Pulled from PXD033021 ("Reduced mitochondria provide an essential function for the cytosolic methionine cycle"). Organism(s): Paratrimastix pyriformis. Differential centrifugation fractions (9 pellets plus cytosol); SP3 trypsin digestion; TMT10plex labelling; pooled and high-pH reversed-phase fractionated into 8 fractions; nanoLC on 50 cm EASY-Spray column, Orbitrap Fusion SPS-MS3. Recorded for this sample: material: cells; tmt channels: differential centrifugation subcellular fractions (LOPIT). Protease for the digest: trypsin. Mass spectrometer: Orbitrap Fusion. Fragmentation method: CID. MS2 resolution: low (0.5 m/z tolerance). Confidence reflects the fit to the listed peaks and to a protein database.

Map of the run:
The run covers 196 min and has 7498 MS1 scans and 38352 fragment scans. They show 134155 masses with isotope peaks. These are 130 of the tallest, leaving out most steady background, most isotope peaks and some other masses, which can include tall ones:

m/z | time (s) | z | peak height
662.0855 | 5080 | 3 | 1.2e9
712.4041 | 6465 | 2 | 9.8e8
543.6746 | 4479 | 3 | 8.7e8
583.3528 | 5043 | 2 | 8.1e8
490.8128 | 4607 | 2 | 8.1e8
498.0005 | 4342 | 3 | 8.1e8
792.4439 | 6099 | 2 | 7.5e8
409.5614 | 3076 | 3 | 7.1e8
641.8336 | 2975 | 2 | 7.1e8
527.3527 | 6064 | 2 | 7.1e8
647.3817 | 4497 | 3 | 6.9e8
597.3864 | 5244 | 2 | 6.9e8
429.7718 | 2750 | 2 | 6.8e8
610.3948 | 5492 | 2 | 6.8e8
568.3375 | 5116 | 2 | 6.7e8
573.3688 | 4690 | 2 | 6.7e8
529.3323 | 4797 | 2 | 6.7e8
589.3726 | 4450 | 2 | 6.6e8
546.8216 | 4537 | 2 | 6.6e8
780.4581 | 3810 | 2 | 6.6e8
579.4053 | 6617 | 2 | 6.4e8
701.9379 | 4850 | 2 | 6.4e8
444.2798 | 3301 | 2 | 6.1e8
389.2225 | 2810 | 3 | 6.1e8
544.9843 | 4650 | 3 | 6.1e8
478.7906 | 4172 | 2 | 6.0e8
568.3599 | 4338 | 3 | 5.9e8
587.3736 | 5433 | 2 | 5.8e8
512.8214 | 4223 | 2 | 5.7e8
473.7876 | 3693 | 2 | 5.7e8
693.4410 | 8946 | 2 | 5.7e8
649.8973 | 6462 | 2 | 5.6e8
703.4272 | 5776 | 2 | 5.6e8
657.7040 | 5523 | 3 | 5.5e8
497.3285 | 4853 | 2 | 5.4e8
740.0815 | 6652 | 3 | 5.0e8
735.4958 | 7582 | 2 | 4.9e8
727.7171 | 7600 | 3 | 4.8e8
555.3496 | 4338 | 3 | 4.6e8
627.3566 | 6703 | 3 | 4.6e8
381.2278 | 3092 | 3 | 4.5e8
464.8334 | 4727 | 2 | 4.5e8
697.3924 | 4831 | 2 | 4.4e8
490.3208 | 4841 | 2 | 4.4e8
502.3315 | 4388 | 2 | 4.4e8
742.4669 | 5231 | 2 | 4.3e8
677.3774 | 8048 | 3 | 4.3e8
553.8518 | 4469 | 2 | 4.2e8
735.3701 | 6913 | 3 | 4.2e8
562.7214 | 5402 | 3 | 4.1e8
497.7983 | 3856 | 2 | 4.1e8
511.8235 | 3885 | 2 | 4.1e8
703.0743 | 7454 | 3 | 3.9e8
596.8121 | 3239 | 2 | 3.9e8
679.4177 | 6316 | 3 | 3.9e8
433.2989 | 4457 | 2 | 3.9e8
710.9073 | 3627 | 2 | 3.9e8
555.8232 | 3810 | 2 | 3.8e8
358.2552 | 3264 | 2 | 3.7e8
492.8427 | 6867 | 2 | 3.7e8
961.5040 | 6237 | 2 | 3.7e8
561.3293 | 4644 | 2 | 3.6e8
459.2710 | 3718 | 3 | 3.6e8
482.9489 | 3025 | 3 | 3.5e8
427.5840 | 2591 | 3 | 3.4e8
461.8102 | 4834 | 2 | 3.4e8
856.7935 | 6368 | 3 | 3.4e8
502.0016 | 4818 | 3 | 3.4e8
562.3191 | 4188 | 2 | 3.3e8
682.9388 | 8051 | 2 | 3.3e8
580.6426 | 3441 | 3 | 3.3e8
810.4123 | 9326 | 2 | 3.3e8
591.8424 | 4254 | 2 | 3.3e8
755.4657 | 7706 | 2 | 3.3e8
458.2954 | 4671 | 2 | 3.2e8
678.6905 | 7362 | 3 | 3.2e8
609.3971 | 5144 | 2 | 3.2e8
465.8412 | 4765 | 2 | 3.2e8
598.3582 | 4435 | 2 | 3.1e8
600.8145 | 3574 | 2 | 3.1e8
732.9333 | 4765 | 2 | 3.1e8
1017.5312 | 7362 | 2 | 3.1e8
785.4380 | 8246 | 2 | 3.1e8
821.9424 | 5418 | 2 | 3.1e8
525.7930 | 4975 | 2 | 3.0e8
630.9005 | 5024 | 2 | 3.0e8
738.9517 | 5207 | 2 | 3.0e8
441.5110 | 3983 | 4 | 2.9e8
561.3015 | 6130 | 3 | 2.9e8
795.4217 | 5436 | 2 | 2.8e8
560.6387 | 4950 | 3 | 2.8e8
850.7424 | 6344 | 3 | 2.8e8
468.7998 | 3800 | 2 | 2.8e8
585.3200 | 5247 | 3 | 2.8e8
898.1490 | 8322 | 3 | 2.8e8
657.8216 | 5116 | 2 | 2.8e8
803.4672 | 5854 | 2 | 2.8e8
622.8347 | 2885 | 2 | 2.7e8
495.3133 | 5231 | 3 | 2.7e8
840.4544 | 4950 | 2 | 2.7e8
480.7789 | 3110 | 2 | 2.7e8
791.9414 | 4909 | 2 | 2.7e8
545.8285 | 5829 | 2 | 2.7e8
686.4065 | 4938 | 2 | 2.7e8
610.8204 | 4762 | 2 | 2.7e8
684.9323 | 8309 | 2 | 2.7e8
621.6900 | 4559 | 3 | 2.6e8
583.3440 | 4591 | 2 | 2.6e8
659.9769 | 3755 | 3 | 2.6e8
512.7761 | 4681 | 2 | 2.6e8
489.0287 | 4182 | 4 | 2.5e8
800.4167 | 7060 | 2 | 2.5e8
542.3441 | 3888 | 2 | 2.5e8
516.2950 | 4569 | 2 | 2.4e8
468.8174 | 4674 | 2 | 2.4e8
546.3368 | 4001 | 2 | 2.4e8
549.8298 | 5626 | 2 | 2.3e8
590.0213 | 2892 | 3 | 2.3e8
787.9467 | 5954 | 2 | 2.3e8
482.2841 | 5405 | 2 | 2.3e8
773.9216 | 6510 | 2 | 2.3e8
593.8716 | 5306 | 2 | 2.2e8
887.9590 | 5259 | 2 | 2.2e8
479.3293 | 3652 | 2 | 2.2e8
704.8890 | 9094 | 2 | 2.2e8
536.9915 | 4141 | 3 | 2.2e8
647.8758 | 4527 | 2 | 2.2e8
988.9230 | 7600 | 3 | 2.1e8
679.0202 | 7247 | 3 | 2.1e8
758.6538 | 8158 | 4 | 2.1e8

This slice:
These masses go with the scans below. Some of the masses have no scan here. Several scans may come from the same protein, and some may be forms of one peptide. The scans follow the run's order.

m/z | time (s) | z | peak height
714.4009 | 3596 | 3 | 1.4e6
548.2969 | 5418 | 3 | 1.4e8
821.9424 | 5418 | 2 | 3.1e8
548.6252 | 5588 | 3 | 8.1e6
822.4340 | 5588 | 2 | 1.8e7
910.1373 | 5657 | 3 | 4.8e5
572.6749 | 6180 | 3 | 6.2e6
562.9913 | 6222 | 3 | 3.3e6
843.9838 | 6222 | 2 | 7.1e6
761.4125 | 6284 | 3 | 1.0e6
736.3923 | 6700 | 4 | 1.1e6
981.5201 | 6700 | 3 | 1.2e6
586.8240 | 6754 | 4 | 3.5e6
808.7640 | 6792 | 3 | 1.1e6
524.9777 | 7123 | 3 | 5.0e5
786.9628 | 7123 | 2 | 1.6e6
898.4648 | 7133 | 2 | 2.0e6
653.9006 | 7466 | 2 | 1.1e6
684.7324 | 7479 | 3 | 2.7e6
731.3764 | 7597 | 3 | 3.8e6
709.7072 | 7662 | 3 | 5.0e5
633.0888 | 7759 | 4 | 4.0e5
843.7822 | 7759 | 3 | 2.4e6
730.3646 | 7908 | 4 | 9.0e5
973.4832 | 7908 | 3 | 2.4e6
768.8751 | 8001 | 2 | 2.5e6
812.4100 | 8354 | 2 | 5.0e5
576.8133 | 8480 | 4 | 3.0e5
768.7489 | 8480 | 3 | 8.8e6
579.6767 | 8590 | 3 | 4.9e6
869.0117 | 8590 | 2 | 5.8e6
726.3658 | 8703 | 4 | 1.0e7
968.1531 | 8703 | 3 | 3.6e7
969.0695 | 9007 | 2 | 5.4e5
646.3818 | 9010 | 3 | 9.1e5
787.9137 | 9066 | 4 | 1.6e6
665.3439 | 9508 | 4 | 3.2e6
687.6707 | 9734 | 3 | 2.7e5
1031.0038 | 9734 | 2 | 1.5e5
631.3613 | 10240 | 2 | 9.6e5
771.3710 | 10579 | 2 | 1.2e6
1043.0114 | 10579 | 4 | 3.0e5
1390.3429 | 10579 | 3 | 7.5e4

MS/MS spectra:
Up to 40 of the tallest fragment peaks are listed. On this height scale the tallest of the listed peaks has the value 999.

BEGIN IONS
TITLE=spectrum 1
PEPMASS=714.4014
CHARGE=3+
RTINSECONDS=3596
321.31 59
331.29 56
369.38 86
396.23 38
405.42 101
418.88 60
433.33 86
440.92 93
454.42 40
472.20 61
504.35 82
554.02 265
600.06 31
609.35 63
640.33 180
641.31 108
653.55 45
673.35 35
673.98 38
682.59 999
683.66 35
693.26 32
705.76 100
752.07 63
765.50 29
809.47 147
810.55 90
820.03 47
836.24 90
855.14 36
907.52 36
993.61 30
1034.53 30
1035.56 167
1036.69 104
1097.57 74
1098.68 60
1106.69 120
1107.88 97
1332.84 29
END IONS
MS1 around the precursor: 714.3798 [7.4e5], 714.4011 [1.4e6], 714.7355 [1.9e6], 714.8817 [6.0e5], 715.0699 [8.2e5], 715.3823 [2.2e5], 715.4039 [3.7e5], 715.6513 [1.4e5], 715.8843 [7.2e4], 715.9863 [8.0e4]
Suggested sequence: (tmt)-GGGAPAPVAQPEAPAHAGK(tmt) (confidence 99%)
Protein: 60S acidic ribosomal protein P1 (PAPYR_11748, A0ABQ8U5K9)
Fragment assignments: y4^2 at 321.31, b7^2 at 369.38, y6^2 at 405.42, y2 at 433.33, y7^2 at 440.92, b4 at 472.20, y3 at 504.35, y9^2 at 554.02, y17^3 at 600.06, b6 at 640.33, y11^2 at 653.55, y6 at 809.47, y6 M+1 at 810.55, b17^2 at 855.14, b9 at 907.52, b10 at 1035.56, b10 M+1 at 1036.69, y9 at 1106.69, y9 M+1 at 1107.88, b13 at 1332.84

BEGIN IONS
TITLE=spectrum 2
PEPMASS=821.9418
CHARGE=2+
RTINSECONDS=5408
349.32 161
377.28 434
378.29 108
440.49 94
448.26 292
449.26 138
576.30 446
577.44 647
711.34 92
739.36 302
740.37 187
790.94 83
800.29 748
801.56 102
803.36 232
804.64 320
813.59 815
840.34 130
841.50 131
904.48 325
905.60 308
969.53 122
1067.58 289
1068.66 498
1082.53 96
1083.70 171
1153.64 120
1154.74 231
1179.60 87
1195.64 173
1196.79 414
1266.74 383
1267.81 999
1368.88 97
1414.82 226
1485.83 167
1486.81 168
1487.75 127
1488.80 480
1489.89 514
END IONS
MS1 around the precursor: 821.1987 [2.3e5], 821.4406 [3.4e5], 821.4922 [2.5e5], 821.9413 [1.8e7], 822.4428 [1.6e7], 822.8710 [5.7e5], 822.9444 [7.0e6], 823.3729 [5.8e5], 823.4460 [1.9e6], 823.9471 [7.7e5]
Suggested sequence: (tmt)-FAQYTGANALTTR (confidence 99%)
Protein: Small ribosomal subunit protein uS2 (PAPYR_6278, A0ABQ8UFG5)
Fragment assignments: a1 at 349.32, y3 or b1 at 377.28, b2 at 448.26, b3 at 576.30, a4 at 711.34, b4 at 739.36, b4 M+1 at 740.37, y8 at 803.36, b5 at 840.34, y9 at 904.48, y10 at 1067.58, b8 at 1082.53, b9 at 1153.64, y11 at 1195.64, y12 or b10 at 1266.74

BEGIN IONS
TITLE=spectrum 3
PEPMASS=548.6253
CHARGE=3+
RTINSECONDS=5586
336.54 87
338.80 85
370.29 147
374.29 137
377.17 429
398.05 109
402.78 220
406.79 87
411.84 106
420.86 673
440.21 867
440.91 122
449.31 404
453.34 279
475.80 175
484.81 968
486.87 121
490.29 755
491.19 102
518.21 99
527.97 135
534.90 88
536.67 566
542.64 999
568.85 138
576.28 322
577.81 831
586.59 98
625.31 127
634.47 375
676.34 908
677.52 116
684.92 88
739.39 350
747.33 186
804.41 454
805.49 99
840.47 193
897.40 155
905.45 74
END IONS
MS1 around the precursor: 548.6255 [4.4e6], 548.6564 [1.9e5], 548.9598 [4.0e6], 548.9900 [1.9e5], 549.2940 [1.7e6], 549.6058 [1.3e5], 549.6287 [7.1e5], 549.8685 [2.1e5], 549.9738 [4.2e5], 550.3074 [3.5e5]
Against scan 2, this peptide measures about 0.99 Da heavier. Recurring here: scan 2's b3, b4 and b5.
Suggested sequence: (tmt)-FAQYTGAN(deam)ALTTR (confidence 98%)
Protein: Small ribosomal subunit protein uS2 (PAPYR_6278, A0ABQ8UFG5)
Fragment assignments: y6^2 at 338.80, y7^2 at 374.29, y3 or b1 at 377.17, y8^2 at 402.78, b6-H2O^2 at 440.21, b6^2 at 449.31, y9^2 at 453.34, b7-H2O^2 at 475.80, b7^2 at 484.81, y4 at 490.29, y4 M+1 at 491.19, y10^2 at 534.90, b9-H2O^2 at 568.85, b3 at 576.28, b9^2 at 577.81, b10-H2O^2 or y12-H2O^2 at 625.31, y12^2 or b10^2 at 634.47, y6 at 676.34, y6 M+1 at 677.52, b11^2 at 684.92, b4 at 739.39, y7 at 747.33, y8 at 804.41, y8 M+1 at 805.49, b5 at 840.47, b6 at 897.40, y9 at 905.45

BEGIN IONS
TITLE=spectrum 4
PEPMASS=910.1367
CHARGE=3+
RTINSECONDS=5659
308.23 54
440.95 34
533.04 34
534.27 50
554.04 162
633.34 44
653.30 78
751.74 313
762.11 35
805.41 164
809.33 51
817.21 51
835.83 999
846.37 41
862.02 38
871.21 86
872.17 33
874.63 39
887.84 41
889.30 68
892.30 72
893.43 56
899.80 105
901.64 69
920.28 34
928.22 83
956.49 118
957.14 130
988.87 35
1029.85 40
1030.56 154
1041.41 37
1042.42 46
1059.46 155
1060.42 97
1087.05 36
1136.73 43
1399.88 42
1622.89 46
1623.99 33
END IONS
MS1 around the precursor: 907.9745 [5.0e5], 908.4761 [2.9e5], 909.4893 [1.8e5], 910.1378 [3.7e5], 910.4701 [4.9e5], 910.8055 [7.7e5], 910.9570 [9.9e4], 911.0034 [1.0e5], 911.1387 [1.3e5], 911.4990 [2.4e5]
Relative to scan 1, this peptide measures about 587.21 Da heavier. The peaks in common include scan 1's y6, y7^2 and y9^2. Moved by the same mass: that scan's b4 to 1059.46 (b11 here), b10 to 1622.89 (b17 here).
Suggested sequence: NVDDLLM(ox)GGGAPAPVAQPEAPAHAGK(tmt) (confidence 90%)
Protein: 60S acidic ribosomal protein P1 (PAPYR_11748, A0ABQ8U5K9)
Fragment assignments: y7^2 at 440.95, y9^2 at 554.04, y13^2 at 751.74, y6 at 809.33, b7 at 817.21, y15^2 at 835.83, a8 at 846.37, y16-H2O^2 at 862.02, y16^2 at 871.21, y17^2 at 899.80, y18^2 at 928.22, y19^2 at 956.49, y20^2 at 1029.85, b11-H2O at 1041.41, b11-NH3 at 1042.42, b11 at 1059.46, b11 M+1 at 1060.42, y21^2 at 1087.05, b17 at 1622.89, b17 M+1 at 1623.99

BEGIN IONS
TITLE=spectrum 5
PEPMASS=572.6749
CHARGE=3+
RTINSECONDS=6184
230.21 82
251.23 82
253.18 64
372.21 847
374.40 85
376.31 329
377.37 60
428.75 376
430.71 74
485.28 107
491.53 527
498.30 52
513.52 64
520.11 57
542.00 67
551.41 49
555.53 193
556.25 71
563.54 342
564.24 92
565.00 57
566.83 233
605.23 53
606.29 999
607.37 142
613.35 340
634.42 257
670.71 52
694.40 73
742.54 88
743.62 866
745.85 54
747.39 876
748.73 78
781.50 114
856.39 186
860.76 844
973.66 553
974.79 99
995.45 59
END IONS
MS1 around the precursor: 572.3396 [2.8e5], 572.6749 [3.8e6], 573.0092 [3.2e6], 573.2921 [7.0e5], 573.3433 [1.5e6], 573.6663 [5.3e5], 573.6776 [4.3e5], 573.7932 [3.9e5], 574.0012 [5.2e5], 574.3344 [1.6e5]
Suggested sequence: (tmt)-VYAALILHDDK(tmt) (confidence 99%)
Protein: 60S acidic ribosomal protein P1 (PAPYR_11748, A0ABQ8U5K9)
Fragment assignments: y4^2 at 372.21, b5^2 at 374.40, y1 at 376.31, y1 M+1 at 377.37, y5^2 at 428.75, b6^2 at 430.71, y6^2 at 485.28, y2 at 491.53, y7^2 at 542.00, b8^2 at 556.25, b3 at 563.54, parent-H2O^3 at 566.83, y3 at 606.29, y3 M+1 at 607.37, b9^2 or y9^2 at 613.35, b4 at 634.42, y10^2 at 694.40, y4 at 743.62, b5 at 747.39, y5 at 856.39, b6 at 860.76, b7 at 973.66, b7 M+1 at 974.79

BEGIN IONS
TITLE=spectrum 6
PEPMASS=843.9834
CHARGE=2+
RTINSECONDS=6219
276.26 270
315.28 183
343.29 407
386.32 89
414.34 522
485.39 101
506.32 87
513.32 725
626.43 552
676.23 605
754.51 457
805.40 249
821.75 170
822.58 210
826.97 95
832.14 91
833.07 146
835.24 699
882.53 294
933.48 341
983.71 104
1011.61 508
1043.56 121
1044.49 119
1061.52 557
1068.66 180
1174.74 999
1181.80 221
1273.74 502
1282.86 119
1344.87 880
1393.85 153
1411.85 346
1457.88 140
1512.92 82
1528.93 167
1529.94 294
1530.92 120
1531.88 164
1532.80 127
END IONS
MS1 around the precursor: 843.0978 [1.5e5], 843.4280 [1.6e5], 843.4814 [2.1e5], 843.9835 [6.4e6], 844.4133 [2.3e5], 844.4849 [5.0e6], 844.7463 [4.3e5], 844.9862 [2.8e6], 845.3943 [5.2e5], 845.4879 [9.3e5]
Suggested sequence: (tmt)-LAVLQQEGLTETR (confidence 99%)
Protein: Radial spoke head protein 9 homolog (PAPYR_6266, A0ABQ8UFW8)
Fragment assignments: y2 at 276.26, a1 at 315.28, b1 at 343.29, a2 at 386.32, b2 at 414.34, a3 at 485.39, y4 at 506.32, b3 at 513.32, b4 at 626.43, y6 at 676.23, b5 at 754.51, y7 at 805.40, parent-H2O^2 at 835.24, b6 at 882.53, y8 at 933.48, b7 at 1011.61, y9-H2O at 1043.56, y9 at 1061.52, b8 at 1068.66, y10 at 1174.74, b9 at 1181.80, y11 at 1273.74, b10 at 1282.86, y12 at 1344.87, b11-H2O at 1393.85, b11 at 1411.85, b12 at 1512.92

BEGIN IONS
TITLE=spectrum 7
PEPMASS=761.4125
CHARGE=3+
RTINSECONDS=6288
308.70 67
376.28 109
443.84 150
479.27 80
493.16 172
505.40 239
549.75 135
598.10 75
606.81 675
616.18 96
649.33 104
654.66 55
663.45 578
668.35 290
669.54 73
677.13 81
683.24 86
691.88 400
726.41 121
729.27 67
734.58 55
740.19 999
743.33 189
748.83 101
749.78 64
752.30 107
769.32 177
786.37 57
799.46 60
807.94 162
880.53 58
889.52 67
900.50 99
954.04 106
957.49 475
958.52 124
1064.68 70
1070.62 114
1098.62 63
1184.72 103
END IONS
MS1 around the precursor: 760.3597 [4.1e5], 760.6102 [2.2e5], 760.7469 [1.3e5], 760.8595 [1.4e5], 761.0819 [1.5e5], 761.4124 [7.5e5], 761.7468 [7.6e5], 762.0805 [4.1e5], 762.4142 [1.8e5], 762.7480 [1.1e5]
Suggested sequence: (tmt)-RDDGVNVINIGMTYEK(tmt) (confidence 99%)
Protein: Small ribosomal subunit protein uS2 (PAPYR_6278, A0ABQ8UFG5)
Fragment assignments: b3^2 at 308.70, y1 at 376.28, b6^2 at 443.84, y6^2 at 479.27, b7^2 at 493.16, y2 at 505.40, b8^2 at 549.75, b9^2 at 606.81, y9^2 at 649.33, b10^2 at 663.45, y3 at 668.35, y3 M+1 at 669.54, b11^2 at 691.88, y4 at 769.32, b13^2 at 807.94, b14-H2O^2 at 880.53, b14^2 at 889.52, y5 at 900.50, b15^2 at 954.04, y6 at 957.49, y6 M+1 at 958.52, y7 at 1070.62, b8 at 1098.62, y8 at 1184.72

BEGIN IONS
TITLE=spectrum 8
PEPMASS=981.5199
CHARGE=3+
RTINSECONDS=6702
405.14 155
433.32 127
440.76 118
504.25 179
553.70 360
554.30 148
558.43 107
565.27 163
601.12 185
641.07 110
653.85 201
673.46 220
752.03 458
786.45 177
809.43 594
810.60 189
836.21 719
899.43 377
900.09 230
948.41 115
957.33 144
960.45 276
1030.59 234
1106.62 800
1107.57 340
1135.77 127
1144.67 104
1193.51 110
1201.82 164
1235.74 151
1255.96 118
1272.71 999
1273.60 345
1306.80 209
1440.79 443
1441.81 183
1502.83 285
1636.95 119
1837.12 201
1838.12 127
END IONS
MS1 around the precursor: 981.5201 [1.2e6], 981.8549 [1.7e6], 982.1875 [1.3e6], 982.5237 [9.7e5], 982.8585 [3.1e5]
Against scan 4, the neutral mass is about 214.15 Da heavier. Shared peaks include that scan's y6, y7^2, y9^2, y13^2, y15^2 and y17^2. Shifted by that mass: that scan's b17 to 1837.12.
Suggested sequence: (tmt)-NVDDLLMGGGAPAPVAQ(deam)PEAPAHAGK(tmt) (confidence 98%)
Protein: 60S acidic ribosomal protein P1 (PAPYR_11748, A0ABQ8U5K9)
Fragment assignments: y2 at 433.32, y7^2 at 440.76, y3 at 504.25, y9^2 at 553.70, b3 at 558.43, y11^2 at 653.85, b4 at 673.46, y13^2 at 752.03, b5 at 786.45, y6 at 809.43, y6 M+1 at 810.60, y15^2 at 836.21, b6 at 899.43, y17^2 at 900.09, y19^2 at 957.33, b7 at 1030.59, y9 at 1106.62, y9 M+1 at 1107.57, y22^2 at 1135.77, b9 at 1144.67, y23^2 at 1193.51, b10 at 1201.82, y10 at 1235.74, b24^2 at 1255.96, b11 at 1272.71, b11 M+1 at 1273.60, y11 at 1306.80, b13 at 1440.79, b13 M+1 at 1441.81, y13 at 1502.83, b15 at 1636.95, b17 at 1837.12, b17 M+1 at 1838.12

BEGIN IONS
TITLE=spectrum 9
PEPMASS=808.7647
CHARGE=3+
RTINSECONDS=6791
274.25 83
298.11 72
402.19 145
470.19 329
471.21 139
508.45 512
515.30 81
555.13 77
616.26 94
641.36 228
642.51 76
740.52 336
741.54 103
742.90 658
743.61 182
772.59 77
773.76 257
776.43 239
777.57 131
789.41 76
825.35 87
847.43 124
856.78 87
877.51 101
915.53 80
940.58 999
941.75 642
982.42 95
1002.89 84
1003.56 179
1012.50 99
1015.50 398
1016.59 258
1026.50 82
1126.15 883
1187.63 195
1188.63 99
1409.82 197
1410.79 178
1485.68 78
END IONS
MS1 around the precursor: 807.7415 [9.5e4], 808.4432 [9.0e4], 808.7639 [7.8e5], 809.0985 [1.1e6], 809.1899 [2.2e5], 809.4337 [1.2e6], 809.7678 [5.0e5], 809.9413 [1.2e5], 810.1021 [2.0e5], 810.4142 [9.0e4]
Suggested sequence: (tmt)-LQAVVAEPAEGDPAAC(cam)TLQVR (confidence 99%)
Protein: UBX domain-containing protein (PAPYR_3940, A0ABQ8UL06)
Fragment assignments: y2 at 274.25, y3 at 402.19, y9^2 at 508.45, y4 at 515.30, b9^2 at 555.13, y5 at 616.26, b4 at 641.36, b4 M+1 at 642.51, b5 at 740.52, b5 M+1 at 741.54, y14^2 at 742.90, y6 at 776.43, y6 M+1 at 777.57, b14^2 at 789.41, b15^2 at 825.35, y7 at 847.43, b7 at 940.58, b7 M+1 at 941.75, b18^2 at 1012.50, y9 at 1015.50, y9 M+1 at 1016.59, y11 at 1187.63, y11 M+1 at 1188.63, b12 at 1409.82, b12 M+1 at 1410.79

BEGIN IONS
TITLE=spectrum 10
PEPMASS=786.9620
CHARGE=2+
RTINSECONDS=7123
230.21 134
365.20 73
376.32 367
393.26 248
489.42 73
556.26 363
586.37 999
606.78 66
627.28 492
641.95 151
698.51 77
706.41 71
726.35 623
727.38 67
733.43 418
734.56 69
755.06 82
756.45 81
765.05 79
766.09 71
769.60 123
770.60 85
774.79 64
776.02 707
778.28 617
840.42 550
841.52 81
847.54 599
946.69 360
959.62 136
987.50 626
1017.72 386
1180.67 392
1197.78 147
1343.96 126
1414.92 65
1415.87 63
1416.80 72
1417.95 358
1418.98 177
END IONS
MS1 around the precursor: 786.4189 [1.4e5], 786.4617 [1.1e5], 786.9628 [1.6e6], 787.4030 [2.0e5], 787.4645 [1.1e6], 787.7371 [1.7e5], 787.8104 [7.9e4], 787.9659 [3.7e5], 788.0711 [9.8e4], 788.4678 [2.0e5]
Suggested sequence: (tmt)-YYAVNFPLK(tmt) (confidence 99%)
Protein: histone deacetylase (PAPYR_2884, A0ABQ8URG7)
Fragment assignments: a1 at 365.20, y1 at 376.32, b1 at 393.26, y2 at 489.42, b2 at 556.26, y3 at 586.37, b3 at 627.28, a4 at 698.51, b4 at 726.35, b4 M+1 at 727.38, y4 at 733.43, y4 M+1 at 734.56, parent-H2O^2 at 778.28, b5 at 840.42, b5 M+1 at 841.52, y5 at 847.54, y6 at 946.69, b6 at 987.50, y7 at 1017.72, y8 at 1180.67, b8 at 1197.78

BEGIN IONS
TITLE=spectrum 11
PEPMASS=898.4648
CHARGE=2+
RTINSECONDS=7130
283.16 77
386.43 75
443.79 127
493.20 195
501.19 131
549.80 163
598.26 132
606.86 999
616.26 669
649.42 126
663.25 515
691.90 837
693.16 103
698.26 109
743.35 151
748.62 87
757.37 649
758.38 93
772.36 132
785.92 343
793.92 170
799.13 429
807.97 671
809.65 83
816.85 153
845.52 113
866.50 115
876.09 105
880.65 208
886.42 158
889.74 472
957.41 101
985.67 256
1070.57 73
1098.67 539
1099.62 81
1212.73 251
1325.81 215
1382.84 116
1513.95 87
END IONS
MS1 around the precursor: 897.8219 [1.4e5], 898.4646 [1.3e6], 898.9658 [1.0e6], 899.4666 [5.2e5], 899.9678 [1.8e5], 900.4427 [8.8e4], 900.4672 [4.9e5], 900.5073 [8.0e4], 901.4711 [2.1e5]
Relative to scan 7, the neutral mass is about 486.30 Da lighter. Shared peaks include that scan's b7^2, b8, b8^2, b9^2, b10^2, b11^2 and b13^2. Moved by the same mass: scan 7's y4 to 283.16 (y2 here), y8 to 698.26 (y6 here).
Suggested sequence: (tmt)-RDDGVNVINIGMTY (confidence 99%)
Protein: Small ribosomal subunit protein uS2 (PAPYR_6278, A0ABQ8UFG5)
Fragment assignments: y2 at 283.16, b1 at 386.43, b7^2 at 493.20, b2 at 501.19, b8^2 at 549.80, b3-H2O at 598.26, b9^2 at 606.86, b3 at 616.26, b10^2 at 663.25, b11^2 at 691.90, y6 at 698.26, b12^2 at 757.37, b5 at 772.36, b13^2 at 807.97, b6 at 886.42, parent-H2O^2 at 889.74, b7 at 985.67, a8 at 1070.57, b8 at 1098.67, b8 M+1 at 1099.62, b9 at 1212.73, b10 at 1325.81, b11 at 1382.84, b12 at 1513.95

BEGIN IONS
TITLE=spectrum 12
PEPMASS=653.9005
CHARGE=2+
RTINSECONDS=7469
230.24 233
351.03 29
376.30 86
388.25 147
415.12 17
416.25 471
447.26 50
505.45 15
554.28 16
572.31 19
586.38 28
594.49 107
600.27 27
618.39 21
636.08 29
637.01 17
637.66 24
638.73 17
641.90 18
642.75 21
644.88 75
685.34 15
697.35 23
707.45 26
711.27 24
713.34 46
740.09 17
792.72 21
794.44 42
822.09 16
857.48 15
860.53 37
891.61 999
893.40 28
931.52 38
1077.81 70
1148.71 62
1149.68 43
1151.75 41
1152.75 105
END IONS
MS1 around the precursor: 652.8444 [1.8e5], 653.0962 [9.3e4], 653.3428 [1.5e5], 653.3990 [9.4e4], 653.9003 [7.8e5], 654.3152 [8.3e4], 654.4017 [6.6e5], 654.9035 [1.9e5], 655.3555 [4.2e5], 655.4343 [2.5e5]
Suggested sequence: (tmt)-WPSLFAK(tmt) (confidence 99%)
Protein: 60S acidic ribosomal protein P1 (PAPYR_11748, A0ABQ8U5K9)
Fragment assignments: y1 at 376.30, a1 at 388.25, b1 at 416.25, y2 at 447.26, a3 at 572.31, y3 at 594.49, b3 at 600.27, parent-H2O^2 at 644.88, y4 at 707.45, b4 at 713.34, y5 at 794.44, b5 at 860.53, y6 at 891.61, b6 at 931.52

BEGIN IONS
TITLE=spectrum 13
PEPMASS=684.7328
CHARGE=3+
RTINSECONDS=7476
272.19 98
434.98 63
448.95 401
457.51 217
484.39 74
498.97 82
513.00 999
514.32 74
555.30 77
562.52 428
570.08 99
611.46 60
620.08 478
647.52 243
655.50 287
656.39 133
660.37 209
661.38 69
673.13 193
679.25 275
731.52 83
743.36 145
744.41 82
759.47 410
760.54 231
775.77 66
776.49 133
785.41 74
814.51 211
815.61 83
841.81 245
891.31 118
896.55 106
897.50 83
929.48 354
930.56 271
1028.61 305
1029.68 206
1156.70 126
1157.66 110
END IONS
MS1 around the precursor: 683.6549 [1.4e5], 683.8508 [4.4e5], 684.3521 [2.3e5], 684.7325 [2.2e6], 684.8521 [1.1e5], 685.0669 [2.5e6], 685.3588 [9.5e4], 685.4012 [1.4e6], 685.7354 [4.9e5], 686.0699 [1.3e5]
Suggested sequence: (tmt)-LAVFVHQVDASTALVPR (confidence 99%)
Protein: Radial spoke head protein 9 homolog (PAPYR_6266, A0ABQ8UFW8)
Fragment assignments: y2 at 272.19, b6^2 at 448.95, y4 at 484.39, b7^2 at 513.00, y5 at 555.30, b8^2 at 562.52, b9^2 at 620.08, y12^2 at 647.52, b10^2 at 655.50, y6 at 656.39, b4 at 660.37, b4 M+1 at 661.38, a5 at 731.52, y7 at 743.36, y7 M+1 at 744.41, b5 at 759.47, b5 M+1 at 760.54, b13-H2O^2 at 775.77, b13^2 at 785.41, y8 at 814.51, y8 M+1 at 815.61, b14^2 at 841.81, b15^2 at 891.31, b6 at 896.55, y9 at 929.48, y10 at 1028.61, y10 M+1 at 1029.68, y11 at 1156.70, y11 M+1 at 1157.66

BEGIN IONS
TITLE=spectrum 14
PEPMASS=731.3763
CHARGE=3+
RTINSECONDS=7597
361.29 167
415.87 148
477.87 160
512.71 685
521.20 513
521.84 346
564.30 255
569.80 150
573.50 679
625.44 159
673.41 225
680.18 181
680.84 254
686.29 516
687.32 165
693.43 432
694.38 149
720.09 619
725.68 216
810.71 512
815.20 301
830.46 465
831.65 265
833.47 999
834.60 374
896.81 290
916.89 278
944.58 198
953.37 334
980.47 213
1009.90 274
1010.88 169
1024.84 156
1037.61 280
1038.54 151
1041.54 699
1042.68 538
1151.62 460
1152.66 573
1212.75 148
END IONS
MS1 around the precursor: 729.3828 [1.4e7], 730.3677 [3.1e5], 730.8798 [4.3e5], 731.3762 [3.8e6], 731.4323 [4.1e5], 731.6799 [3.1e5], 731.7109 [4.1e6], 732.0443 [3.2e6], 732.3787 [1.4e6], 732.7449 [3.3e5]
Suggested sequence: (tmt)-MPDLFFGNPNHEYIIR (confidence 99%)
Protein: Radial spoke head protein 9 homolog (PAPYR_6266, A0ABQ8UFW8)
Fragment assignments: b1 at 361.29, y6^2 at 415.87, y8^2 at 521.20, y4 at 564.30, y11^2 at 680.84, b4 at 686.29, b4 M+1 at 687.32, y5 at 693.43, y5 M+1 at 694.38, parent-H2O^3 at 725.68, y13^2 at 810.71, b12^2 at 815.20, y6 at 830.46, y6 M+1 at 831.65, b5 at 833.47, b5 M+1 at 834.60, b13^2 at 896.81, y15^2 at 916.89, y7 at 944.58, b14^2 at 953.37, b6 at 980.47, b15^2 at 1009.90, b7 at 1037.61, b7 M+1 at 1038.54, y8 at 1041.54, y8 M+1 at 1042.68, b8 at 1151.62, y10 at 1212.75

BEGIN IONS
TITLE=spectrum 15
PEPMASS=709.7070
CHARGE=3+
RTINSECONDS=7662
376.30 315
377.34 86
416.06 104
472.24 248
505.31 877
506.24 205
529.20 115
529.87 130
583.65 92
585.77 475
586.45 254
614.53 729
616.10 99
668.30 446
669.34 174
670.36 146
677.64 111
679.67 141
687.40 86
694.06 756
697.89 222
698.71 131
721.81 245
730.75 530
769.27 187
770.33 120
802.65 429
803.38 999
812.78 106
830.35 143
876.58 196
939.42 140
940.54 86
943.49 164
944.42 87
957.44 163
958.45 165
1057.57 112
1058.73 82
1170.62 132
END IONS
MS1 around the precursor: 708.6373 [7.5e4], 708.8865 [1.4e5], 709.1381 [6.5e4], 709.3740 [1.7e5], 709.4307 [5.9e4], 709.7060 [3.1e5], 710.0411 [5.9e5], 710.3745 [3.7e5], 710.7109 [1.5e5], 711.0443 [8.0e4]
Against scan 7, the neutral mass is about 155.12 Da lighter. Shared peaks include that scan's y1, y2, y3, y4 and y6. Shifted by that mass, divided by the ion's charge: that scan's b8 to 943.49 (b7 here), b8^2 to 472.24 (b7^2 here), b9^2 to 529.20 (b8^2 here), b10^2 to 585.77 (b9^2 here), b11^2 to 614.53 (b10^2 here).
Suggested sequence: (tmt)-DDGVN(deam)VINIGMTYEK(tmt) (confidence 95%)
Protein: Small ribosomal subunit protein uS2 (PAPYR_6278, A0ABQ8UFG5)
Fragment assignments: y1 at 376.30, y1 M+1 at 377.34, b7^2 at 472.24, y2 at 505.31, y2 M+1 at 506.24, b8^2 at 529.20, b9^2 at 585.77, b10^2 at 614.53, y3 at 668.30, y3 M+1 at 669.34, b11^2 at 679.67, b12^2 at 730.75, y4 at 769.27, y4 M+1 at 770.33, b6 at 830.35, b14^2 at 876.58, y6-H2O at 939.42, y6-H2O M+1 at 940.54, b7 at 943.49, b7 M+1 at 944.42, y6 at 957.44, b8 at 1057.57, b8 M+1 at 1058.73, b9 at 1170.62

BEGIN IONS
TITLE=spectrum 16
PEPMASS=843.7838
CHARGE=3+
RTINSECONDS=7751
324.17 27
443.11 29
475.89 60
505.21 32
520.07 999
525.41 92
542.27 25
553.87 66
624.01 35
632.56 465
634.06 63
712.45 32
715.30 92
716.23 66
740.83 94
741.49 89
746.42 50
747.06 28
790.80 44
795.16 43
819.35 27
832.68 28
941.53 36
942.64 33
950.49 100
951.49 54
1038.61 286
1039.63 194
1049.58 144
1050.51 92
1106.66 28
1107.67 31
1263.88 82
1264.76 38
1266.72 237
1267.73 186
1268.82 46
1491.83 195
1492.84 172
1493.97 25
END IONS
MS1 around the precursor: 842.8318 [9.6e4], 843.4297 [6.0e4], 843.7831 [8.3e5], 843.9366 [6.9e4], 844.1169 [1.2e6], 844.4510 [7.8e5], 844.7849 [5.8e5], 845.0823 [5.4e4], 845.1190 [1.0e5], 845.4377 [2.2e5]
Suggested sequence: (tmt)-DLESYIVGC(cam)PQPPEPIEK(tmt) (confidence 90%)
Protein: Small ribosomal subunit protein uS2 (PAPYR_6278, A0ABQ8UFG5)
Fragment assignments: y2 at 505.21, y7^2 at 520.07, b7^2 at 525.41, y9^2 at 632.56, b9^2 at 634.06, y10^2 at 712.45, y4 at 715.30, y11^2 at 740.83, b11^2 at 746.42, y12^2 at 790.80, b12^2 at 795.16, b5-H2O at 819.35, y6 at 941.53, b6 at 950.49, b6 M+1 at 951.49, y7 at 1038.61, y7 M+1 at 1039.63, b7 at 1049.58, b7 M+1 at 1050.51, b8 at 1106.66, y9 at 1263.88, y9 M+1 at 1264.76, b9 at 1266.72, b9 M+1 at 1267.73, b11 at 1491.83, b11 M+1 at 1492.84

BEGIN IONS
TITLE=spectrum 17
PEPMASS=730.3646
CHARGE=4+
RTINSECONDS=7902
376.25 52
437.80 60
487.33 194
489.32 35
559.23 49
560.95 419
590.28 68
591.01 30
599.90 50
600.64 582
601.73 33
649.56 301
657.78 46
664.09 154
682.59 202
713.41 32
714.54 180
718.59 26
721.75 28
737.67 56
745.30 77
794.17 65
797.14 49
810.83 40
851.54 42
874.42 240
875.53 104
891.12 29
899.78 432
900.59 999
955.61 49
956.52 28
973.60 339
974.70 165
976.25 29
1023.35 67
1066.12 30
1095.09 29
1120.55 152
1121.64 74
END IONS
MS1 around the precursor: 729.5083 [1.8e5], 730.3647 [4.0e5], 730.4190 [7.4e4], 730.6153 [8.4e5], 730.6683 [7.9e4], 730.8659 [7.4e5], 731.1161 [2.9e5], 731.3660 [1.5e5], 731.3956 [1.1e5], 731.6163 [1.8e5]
Suggested sequence: (tmt)-AEEWEVM(ox)PDLFFYREPEEK(tmt) (confidence 99%)
Protein: Small ribosomal subunit protein uS2 (PAPYR_6278, A0ABQ8UFG5)
Fragment assignments: y1 at 376.25, y2-H2O at 487.33, b3 at 559.23, b7^2 at 560.95, y7^2 at 590.28, y12^3 at 600.64, y13^3 at 649.56, b9-H2O^2 at 657.78, y8^2 at 664.09, y14^3 at 682.59, y4-H2O at 713.41, b10-H2O^2 at 714.54, b4 at 745.30, y11^2 at 851.54, b5 at 874.42, b5 M+1 at 875.53, y12^2 at 899.78, y13^2 at 973.60, b7 at 1120.55, b7 M+1 at 1121.64

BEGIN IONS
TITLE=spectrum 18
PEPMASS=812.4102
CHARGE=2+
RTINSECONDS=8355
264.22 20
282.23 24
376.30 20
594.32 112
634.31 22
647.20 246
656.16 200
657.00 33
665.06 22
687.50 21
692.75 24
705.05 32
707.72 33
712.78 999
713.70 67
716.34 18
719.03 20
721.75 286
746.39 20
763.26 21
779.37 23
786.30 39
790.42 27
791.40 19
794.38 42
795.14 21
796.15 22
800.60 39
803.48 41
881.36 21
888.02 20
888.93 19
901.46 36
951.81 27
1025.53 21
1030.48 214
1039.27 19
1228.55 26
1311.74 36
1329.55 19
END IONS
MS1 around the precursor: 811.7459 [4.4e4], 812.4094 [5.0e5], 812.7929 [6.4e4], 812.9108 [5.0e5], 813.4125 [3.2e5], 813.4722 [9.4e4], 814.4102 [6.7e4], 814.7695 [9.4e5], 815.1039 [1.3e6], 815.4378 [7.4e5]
Suggested sequence: (tmt)-QEWLDEPTTLY (confidence 99%)
Protein: Radial spoke head protein 9 homolog (PAPYR_6266, A0ABQ8UFW8)
Fragment assignments: y5 at 594.32, b3-NH3 at 656.16, b3-NH3 M+1 at 657.00, b4 at 786.30, parent-H2O^2 at 803.48, b5 at 901.46, b6 at 1030.48, b8 at 1228.55, b9-H2O at 1311.74, b9 at 1329.55

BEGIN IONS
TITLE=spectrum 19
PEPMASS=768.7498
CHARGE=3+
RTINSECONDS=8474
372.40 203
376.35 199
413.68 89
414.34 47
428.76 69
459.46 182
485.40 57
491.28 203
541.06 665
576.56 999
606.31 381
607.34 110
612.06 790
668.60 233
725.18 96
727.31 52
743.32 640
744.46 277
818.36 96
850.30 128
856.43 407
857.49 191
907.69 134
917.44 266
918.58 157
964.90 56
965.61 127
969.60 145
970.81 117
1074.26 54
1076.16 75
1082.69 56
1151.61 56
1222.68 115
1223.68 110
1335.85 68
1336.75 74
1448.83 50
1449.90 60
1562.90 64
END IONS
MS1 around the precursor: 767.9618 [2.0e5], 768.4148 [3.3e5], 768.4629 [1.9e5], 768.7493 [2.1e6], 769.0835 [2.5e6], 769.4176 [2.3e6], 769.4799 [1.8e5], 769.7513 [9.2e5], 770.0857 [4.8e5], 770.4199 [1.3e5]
Relative to scan 5, this peptide measures about 588.22 Da heavier. Recurring here: scan 5's y1, y2, y3, y4, y4^2, y5, y5^2 and y6^2. Shifted by that mass, divided by the ion's charge: that scan's b3 to 1151.61 (b8 here), b4 to 1222.68 (b9 here), b5 to 1335.85 (b10 here), b5^2 to 668.60 (b10^2 here), b6 to 1448.83 (b11 here).
Suggested sequence: (tmt)-DELAC(cam)VYAALILHDDK(tmt) (confidence 99%)
Protein: 60S acidic ribosomal protein P1 (PAPYR_11748, A0ABQ8U5K9)
Fragment assignments: y4^2 at 372.40, y1 at 376.35, y5^2 at 428.76, b6^2 at 459.46, y6^2 at 485.40, y2 at 491.28, b8^2 at 576.56, y3 at 606.31, y3 M+1 at 607.34, b9^2 at 612.06, b10^2 at 668.60, b11^2 at 725.18, y4 at 743.32, y4 M+1 at 744.46, b5 at 818.36, b13^2 or y13-H2O^2 at 850.30, y5 at 856.43, y5 M+1 at 857.49, b14^2 at 907.69, b6 at 917.44, b6 M+1 at 918.58, b15^2 at 964.90, y6 at 969.60, y7 at 1082.69, b8 at 1151.61, b9 at 1222.68, b9 M+1 at 1223.68, b10 at 1335.85, b11 at 1448.83

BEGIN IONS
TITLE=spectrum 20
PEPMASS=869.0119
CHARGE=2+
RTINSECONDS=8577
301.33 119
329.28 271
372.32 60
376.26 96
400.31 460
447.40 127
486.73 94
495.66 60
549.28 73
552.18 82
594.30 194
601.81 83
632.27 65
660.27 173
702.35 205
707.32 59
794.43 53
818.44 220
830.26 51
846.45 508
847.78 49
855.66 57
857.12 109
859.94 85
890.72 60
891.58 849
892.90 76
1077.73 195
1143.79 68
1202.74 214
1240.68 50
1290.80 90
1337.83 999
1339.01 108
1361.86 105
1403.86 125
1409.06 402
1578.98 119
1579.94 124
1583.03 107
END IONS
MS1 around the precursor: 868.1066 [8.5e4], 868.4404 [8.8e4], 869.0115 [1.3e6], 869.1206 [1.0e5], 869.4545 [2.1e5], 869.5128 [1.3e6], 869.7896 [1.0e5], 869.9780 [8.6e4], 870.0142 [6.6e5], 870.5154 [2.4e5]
Compared with scan 12, this peptide measures about 430.22 Da heavier. Shared peaks include scan 12's y1, y2, y3, y4, y5 and y6. Shifted by that mass: that scan's b1 to 846.45 (b5 here), b4 to 1143.79 (b8 here), b5 to 1290.80 (b9 here), b6 to 1361.86 (b10 here).
Suggested sequence: (tmt)-VAPYWPSLFAK(tmt) (confidence 99%)
Protein: 60S acidic ribosomal protein P1 (PAPYR_11748, A0ABQ8U5K9)
Fragment assignments: a1 at 301.33, b1 at 329.28, a2 at 372.32, y1 at 376.26, b2 at 400.31, y2 at 447.40, y3 at 594.30, a4 at 632.27, b4 at 660.27, y4 at 707.32, y5 at 794.43, a5 at 818.44, b5 at 846.45, parent-H2O^2 at 859.94, y6 at 891.58, y7 at 1077.73, b8 at 1143.79, y8 at 1240.68, b9 at 1290.80, y9 at 1337.83, y9 M+1 at 1339.01, b10 at 1361.86, y10 at 1409.06

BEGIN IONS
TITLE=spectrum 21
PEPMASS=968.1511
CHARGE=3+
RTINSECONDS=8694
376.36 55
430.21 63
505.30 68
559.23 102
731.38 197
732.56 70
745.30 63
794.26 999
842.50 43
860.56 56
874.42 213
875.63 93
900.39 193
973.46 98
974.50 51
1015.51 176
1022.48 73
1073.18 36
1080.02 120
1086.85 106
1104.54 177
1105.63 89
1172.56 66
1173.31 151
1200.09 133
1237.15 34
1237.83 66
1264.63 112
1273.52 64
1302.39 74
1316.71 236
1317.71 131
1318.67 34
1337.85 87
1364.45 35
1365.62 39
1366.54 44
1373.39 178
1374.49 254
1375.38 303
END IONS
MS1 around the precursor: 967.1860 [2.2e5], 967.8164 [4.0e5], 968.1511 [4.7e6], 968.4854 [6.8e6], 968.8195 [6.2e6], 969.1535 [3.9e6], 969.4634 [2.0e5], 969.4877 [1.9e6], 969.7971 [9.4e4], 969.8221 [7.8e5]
Compared with scan 17, this peptide measures about 16.00 Da lighter. Recurring here: that scan's b3, b4, b5 and y1. Shifted by that mass: that scan's b7 to 1104.54.
Suggested sequence: (tmt)-AEEWEVMPDLFFYREPEEK(tmt) (confidence 99%)
Protein: Small ribosomal subunit protein uS2 (PAPYR_6278, A0ABQ8UFG5)
Fragment assignments: y1 at 376.36, b2 at 430.21, y2 at 505.30, b3 at 559.23, y4 at 731.38, y4 M+1 at 732.56, b4 at 745.30, y10^2 at 794.26, y5 at 860.56, b5 at 874.42, y12^2 at 900.39, b6 at 973.46, b6 M+1 at 974.50, y14^2 at 1015.51, b14^2 at 1022.48, y15^2 at 1080.02, b15^2 at 1086.85, b7 at 1104.54, b7 M+1 at 1105.63, y16^2 at 1172.56, y17^2 at 1237.15, b9 at 1316.71, b9 M+1 at 1317.71

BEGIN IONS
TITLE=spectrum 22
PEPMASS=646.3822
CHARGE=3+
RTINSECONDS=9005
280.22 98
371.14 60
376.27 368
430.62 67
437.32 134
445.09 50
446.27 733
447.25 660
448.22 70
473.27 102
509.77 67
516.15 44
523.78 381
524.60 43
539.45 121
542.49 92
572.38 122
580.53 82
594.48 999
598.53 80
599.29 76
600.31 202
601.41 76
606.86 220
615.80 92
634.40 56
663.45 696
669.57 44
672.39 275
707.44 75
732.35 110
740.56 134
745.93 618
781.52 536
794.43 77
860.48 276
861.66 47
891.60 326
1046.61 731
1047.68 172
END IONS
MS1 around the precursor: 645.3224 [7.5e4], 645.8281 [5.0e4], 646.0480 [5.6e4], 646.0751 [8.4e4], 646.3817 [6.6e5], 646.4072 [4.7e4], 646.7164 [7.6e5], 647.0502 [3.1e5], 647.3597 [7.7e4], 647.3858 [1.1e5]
Relative to scan 20, this peptide measures about 200.12 Da heavier. Recurring here: scan 20's y1, y3, y4, y5 and y6. Shifted by that mass: scan 20's b2 to 600.31 (b4 here), b4 to 860.48 (b6 here), b5 to 1046.61 (b7 here).
Suggested sequence: (tmt)-VTVAPYWPSLFAK(tmt) (confidence 99%)
Protein: 60S acidic ribosomal protein P1 (PAPYR_11748, A0ABQ8U5K9)
Fragment assignments: y1 at 376.27, y6-H2O^2 at 437.32, y6^2 at 446.27, b7^2 at 523.78, y7^2 at 539.45, b8^2 or a4 at 572.38, y3 at 594.48, b4 at 600.31, b4 M+1 at 601.41, b9-H2O^2 at 606.86, b9^2 at 615.80, b10-H2O^2 at 663.45, b10^2 at 672.39, y4 at 707.44, b11^2 at 745.93, b12^2 at 781.52, y5 at 794.43, b6 at 860.48, b6 M+1 at 861.66, y6 at 891.60, b7 at 1046.61, b7 M+1 at 1047.68

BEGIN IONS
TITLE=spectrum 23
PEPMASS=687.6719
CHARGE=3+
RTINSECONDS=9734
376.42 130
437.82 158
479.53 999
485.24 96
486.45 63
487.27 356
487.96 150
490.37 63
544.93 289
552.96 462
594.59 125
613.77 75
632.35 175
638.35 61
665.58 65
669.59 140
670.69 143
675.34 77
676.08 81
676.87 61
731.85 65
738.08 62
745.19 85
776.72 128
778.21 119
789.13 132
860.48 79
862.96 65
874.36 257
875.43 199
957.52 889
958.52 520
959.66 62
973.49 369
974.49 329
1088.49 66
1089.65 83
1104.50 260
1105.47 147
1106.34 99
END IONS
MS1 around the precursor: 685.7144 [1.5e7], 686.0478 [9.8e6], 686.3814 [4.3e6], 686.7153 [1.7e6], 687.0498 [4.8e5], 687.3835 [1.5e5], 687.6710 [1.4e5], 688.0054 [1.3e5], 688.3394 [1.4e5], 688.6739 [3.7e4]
Compared with scan 21, the neutral mass is about 841.44 Da lighter. Recurring here: that scan's b5, b6 and b7. Moved by the same mass, divided by the ion's charge: scan 21's y12^2 to 479.53 (y7^2 here), y14^2 to 594.59 (y9^2 here).
Suggested sequence: (tmt)-AEEWEVMPDLFFYR (confidence 99%)
Protein: Small ribosomal subunit protein uS2 (PAPYR_6278, A0ABQ8UFG5)
Fragment assignments: b5^2 at 437.82, y7^2 at 479.53, y3 at 485.24, b6^2 at 487.27, y8^2 at 544.93, b7^2 at 552.96, y9^2 at 594.59, y4 at 632.35, b11^2 at 789.13, y6 at 860.48, b5 at 874.36, y7 at 957.52, y7 M+1 at 958.52, b6 at 973.49, y8 at 1088.49, b7 at 1104.50, b7 M+1 at 1105.47

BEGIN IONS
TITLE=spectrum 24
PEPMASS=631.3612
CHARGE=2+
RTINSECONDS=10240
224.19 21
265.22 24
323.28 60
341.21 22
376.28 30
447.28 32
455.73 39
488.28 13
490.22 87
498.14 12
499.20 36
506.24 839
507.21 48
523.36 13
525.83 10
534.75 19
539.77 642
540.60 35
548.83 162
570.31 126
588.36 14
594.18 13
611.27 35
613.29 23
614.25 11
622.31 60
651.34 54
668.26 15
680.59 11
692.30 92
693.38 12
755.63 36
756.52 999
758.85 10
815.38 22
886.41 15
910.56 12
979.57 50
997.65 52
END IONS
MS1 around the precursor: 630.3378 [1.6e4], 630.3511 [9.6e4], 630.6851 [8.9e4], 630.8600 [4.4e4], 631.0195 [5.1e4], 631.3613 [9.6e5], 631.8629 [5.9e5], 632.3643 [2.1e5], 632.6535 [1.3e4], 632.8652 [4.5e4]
Suggested sequence: (tmt)-NLLWPGSVF (confidence 99%)
Protein: Radial spoke head protein 9 homolog (PAPYR_6266, A0ABQ8UFW8)
Fragment assignments: y2 at 265.22, y5 at 506.24, y5 M+1 at 507.21, b3 at 570.31, parent-H2O^2 at 622.31, y6 at 692.30, y6 M+1 at 693.38, b4 at 756.52, b6 at 910.56, b7-H2O at 979.57, b7 at 997.65

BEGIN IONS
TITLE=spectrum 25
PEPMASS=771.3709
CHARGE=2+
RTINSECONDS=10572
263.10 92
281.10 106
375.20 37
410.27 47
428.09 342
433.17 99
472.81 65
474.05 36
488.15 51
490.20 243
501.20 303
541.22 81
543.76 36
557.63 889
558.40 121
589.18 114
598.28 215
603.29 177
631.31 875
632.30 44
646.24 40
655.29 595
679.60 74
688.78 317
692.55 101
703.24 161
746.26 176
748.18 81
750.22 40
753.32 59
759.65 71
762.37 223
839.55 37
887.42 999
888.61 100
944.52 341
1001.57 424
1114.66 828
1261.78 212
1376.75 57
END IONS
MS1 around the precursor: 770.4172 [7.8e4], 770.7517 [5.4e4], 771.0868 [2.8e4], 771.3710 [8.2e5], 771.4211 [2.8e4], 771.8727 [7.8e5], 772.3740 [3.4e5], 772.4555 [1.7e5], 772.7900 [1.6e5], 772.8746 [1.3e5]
Suggested sequence: (tmt)-EDDGGALGGLFDF (confidence 99%)
Protein: 60S acidic ribosomal protein P1 (PAPYR_11748, A0ABQ8U5K9)
Fragment assignments: y2-H2O at 263.10, y2 at 281.10, y3-H2O at 410.27, y3 at 428.09, y4 at 541.22, b3 at 589.18, y5 at 598.28, b4 at 646.24, y6 at 655.29, b5 at 703.24, a6 at 746.26, y7-H2O at 750.22, parent-H2O^2 at 762.37, y8 at 839.55, b7 at 887.42, b7 M+1 at 888.61, b8 at 944.52, b9 at 1001.57, b10 at 1114.66, b11 at 1261.78, b12 at 1376.75

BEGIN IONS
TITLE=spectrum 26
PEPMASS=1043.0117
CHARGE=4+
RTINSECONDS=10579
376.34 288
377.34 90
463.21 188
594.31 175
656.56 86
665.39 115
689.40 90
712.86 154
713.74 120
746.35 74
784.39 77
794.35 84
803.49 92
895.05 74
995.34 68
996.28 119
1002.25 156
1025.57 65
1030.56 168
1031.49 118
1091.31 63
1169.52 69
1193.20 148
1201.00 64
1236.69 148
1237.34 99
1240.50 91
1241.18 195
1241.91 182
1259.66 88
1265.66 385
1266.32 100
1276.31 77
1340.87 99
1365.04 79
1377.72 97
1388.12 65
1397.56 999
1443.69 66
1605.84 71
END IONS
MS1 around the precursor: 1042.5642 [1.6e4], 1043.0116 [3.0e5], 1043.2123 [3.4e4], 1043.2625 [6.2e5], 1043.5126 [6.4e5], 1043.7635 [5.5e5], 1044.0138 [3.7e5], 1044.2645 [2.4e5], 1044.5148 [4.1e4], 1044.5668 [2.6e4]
Suggested sequence: (tmt)-QEWLDEPTTLYSLDC(cam)VNWAQLPEIDEEAMSK(tmt) (confidence 90%)
Protein: Radial spoke head protein 9 homolog (PAPYR_6266, A0ABQ8UFW8)
Fragment assignments: y1 at 376.34, y1 M+1 at 377.34, y2 at 463.21, y3 at 594.31, y4 at 665.39, y10^2 at 689.40, y11^2 at 746.35, y5 at 794.35, b11^2 at 803.49, y15^2 at 995.34, b6 at 1030.56, b6 M+1 at 1031.49, b18^2 at 1240.50, b19^2 at 1276.31, y10 at 1377.72, b11 at 1605.84

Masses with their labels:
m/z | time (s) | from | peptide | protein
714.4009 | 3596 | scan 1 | (tmt)-GGGAPAPVAQPEAPAHAGK(tmt) | 60S acidic ribosomal protein P1 (A0ABQ8U5K9)
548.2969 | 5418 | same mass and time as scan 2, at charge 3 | (tmt)-FAQYTGANALTTR | Small ribosomal subunit protein uS2 (A0ABQ8UFG5)
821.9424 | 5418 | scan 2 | (tmt)-FAQYTGANALTTR | Small ribosomal subunit protein uS2 (A0ABQ8UFG5)
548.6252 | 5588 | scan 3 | (tmt)-FAQYTGAN(deam)ALTTR | Small ribosomal subunit protein uS2 (A0ABQ8UFG5)
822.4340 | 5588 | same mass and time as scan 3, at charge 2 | (tmt)-FAQYTGAN(deam)ALTTR | Small ribosomal subunit protein uS2 (A0ABQ8UFG5)
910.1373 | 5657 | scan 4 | NVDDLLM(ox)GGGAPAPVAQPEAPAHAGK(tmt) | 60S acidic ribosomal protein P1 (A0ABQ8U5K9)
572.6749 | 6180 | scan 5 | (tmt)-VYAALILHDDK(tmt) | 60S acidic ribosomal protein P1 (A0ABQ8U5K9)
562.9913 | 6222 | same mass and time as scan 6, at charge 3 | (tmt)-LAVLQQEGLTETR | Radial spoke head protein 9 homolog (A0ABQ8UFW8)
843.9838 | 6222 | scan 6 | (tmt)-LAVLQQEGLTETR | Radial spoke head protein 9 homolog (A0ABQ8UFW8)
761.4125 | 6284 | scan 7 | (tmt)-RDDGVNVINIGMTYEK(tmt) | Small ribosomal subunit protein uS2 (A0ABQ8UFG5)
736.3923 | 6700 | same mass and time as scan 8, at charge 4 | (tmt)-NVDDLLMGGGAPAPVAQ(deam)PEAPAHAGK(tmt) | 60S acidic ribosomal protein P1 (A0ABQ8U5K9)
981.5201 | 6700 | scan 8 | (tmt)-NVDDLLMGGGAPAPVAQ(deam)PEAPAHAGK(tmt) | 60S acidic ribosomal protein P1 (A0ABQ8U5K9)
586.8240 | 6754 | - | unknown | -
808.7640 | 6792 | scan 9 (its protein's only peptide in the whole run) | (tmt)-LQAVVAEPAEGDPAAC(cam)TLQVR | UBX domain-containing protein (A0ABQ8UL06) (rests on one peptide)
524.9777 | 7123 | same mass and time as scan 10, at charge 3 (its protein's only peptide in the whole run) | (tmt)-YYAVNFPLK(tmt) | histone deacetylase (A0ABQ8URG7) (rests on one peptide)
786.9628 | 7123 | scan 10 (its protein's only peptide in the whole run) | (tmt)-YYAVNFPLK(tmt) | histone deacetylase (A0ABQ8URG7) (rests on one peptide)
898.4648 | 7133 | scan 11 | (tmt)-RDDGVNVINIGMTY | Small ribosomal subunit protein uS2 (A0ABQ8UFG5)
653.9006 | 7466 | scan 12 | (tmt)-WPSLFAK(tmt) | 60S acidic ribosomal protein P1 (A0ABQ8U5K9)
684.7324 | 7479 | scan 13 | (tmt)-LAVFVHQVDASTALVPR | Radial spoke head protein 9 homolog (A0ABQ8UFW8)
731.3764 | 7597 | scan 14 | (tmt)-MPDLFFGNPNHEYIIR | Radial spoke head protein 9 homolog (A0ABQ8UFW8)
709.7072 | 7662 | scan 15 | (tmt)-DDGVN(deam)VINIGMTYEK(tmt) | Small ribosomal subunit protein uS2 (A0ABQ8UFG5)
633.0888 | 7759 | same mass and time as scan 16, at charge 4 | (tmt)-DLESYIVGC(cam)PQPPEPIEK(tmt) | Small ribosomal subunit protein uS2 (A0ABQ8UFG5)
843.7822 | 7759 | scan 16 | (tmt)-DLESYIVGC(cam)PQPPEPIEK(tmt) | Small ribosomal subunit protein uS2 (A0ABQ8UFG5)
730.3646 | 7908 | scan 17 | (tmt)-AEEWEVM(ox)PDLFFYREPEEK(tmt) | Small ribosomal subunit protein uS2 (A0ABQ8UFG5)
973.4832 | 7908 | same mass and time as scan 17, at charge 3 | (tmt)-AEEWEVM(ox)PDLFFYREPEEK(tmt) | Small ribosomal subunit protein uS2 (A0ABQ8UFG5)
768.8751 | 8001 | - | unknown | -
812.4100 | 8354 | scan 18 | (tmt)-QEWLDEPTTLY | Radial spoke head protein 9 homolog (A0ABQ8UFW8)
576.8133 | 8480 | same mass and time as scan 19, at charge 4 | (tmt)-DELAC(cam)VYAALILHDDK(tmt) | 60S acidic ribosomal protein P1 (A0ABQ8U5K9)
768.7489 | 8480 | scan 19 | (tmt)-DELAC(cam)VYAALILHDDK(tmt) | 60S acidic ribosomal protein P1 (A0ABQ8U5K9)
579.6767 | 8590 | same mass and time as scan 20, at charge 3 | (tmt)-VAPYWPSLFAK(tmt) | 60S acidic ribosomal protein P1 (A0ABQ8U5K9)
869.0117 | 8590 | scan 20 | (tmt)-VAPYWPSLFAK(tmt) | 60S acidic ribosomal protein P1 (A0ABQ8U5K9)
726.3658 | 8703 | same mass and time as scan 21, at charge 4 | (tmt)-AEEWEVMPDLFFYREPEEK(tmt) | Small ribosomal subunit protein uS2 (A0ABQ8UFG5)
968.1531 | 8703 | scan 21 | (tmt)-AEEWEVMPDLFFYREPEEK(tmt) | Small ribosomal subunit protein uS2 (A0ABQ8UFG5)
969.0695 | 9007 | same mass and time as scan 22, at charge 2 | (tmt)-VTVAPYWPSLFAK(tmt) | 60S acidic ribosomal protein P1 (A0ABQ8U5K9)
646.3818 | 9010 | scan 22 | (tmt)-VTVAPYWPSLFAK(tmt) | 60S acidic ribosomal protein P1 (A0ABQ8U5K9)
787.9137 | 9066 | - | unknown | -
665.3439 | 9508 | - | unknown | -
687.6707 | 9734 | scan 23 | (tmt)-AEEWEVMPDLFFYR | Small ribosomal subunit protein uS2 (A0ABQ8UFG5)
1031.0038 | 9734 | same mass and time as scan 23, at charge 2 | (tmt)-AEEWEVMPDLFFYR | Small ribosomal subunit protein uS2 (A0ABQ8UFG5)
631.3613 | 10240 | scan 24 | (tmt)-NLLWPGSVF | Radial spoke head protein 9 homolog (A0ABQ8UFW8)
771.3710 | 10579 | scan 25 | (tmt)-EDDGGALGGLFDF | 60S acidic ribosomal protein P1 (A0ABQ8U5K9)
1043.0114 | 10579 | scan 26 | (tmt)-QEWLDEPTTLYSLDC(cam)VNWAQLPEIDEEAMSK(tmt) | Radial spoke head protein 9 homolog (A0ABQ8UFW8)
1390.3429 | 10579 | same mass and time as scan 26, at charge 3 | (tmt)-QEWLDEPTTLYSLDC(cam)VNWAQLPEIDEEAMSK(tmt) | Radial spoke head protein 9 homolog (A0ABQ8UFW8)

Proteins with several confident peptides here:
- Scans 1, 4, 5, 8, 12, 19, 20, 22 and 25: 8 peptides of 60S acidic ribosomal protein P1 (PAPYR_11748, A0ABQ8U5K9). These scans cover residues 5-20, 37-49, 55-80 and 102-114 of its 114 residues.
- Scans 2, 3, 7, 11, 15, 16, 17, 21 and 23: 7 peptides of Small ribosomal subunit protein uS2 (PAPYR_6278, A0ABQ8UFG5). These scans cover residues 25-42, 353-368, 401-413 and 503-521 of its 589 residues.
- Scans 6, 13, 14, 18, 24 and 26: 6 peptides of Radial spoke head protein 9 homolog (PAPYR_6266, A0ABQ8UFW8). These scans cover residues 60-90, 94-109, 173-189, 232-244 and 274-282 of its 359 residues.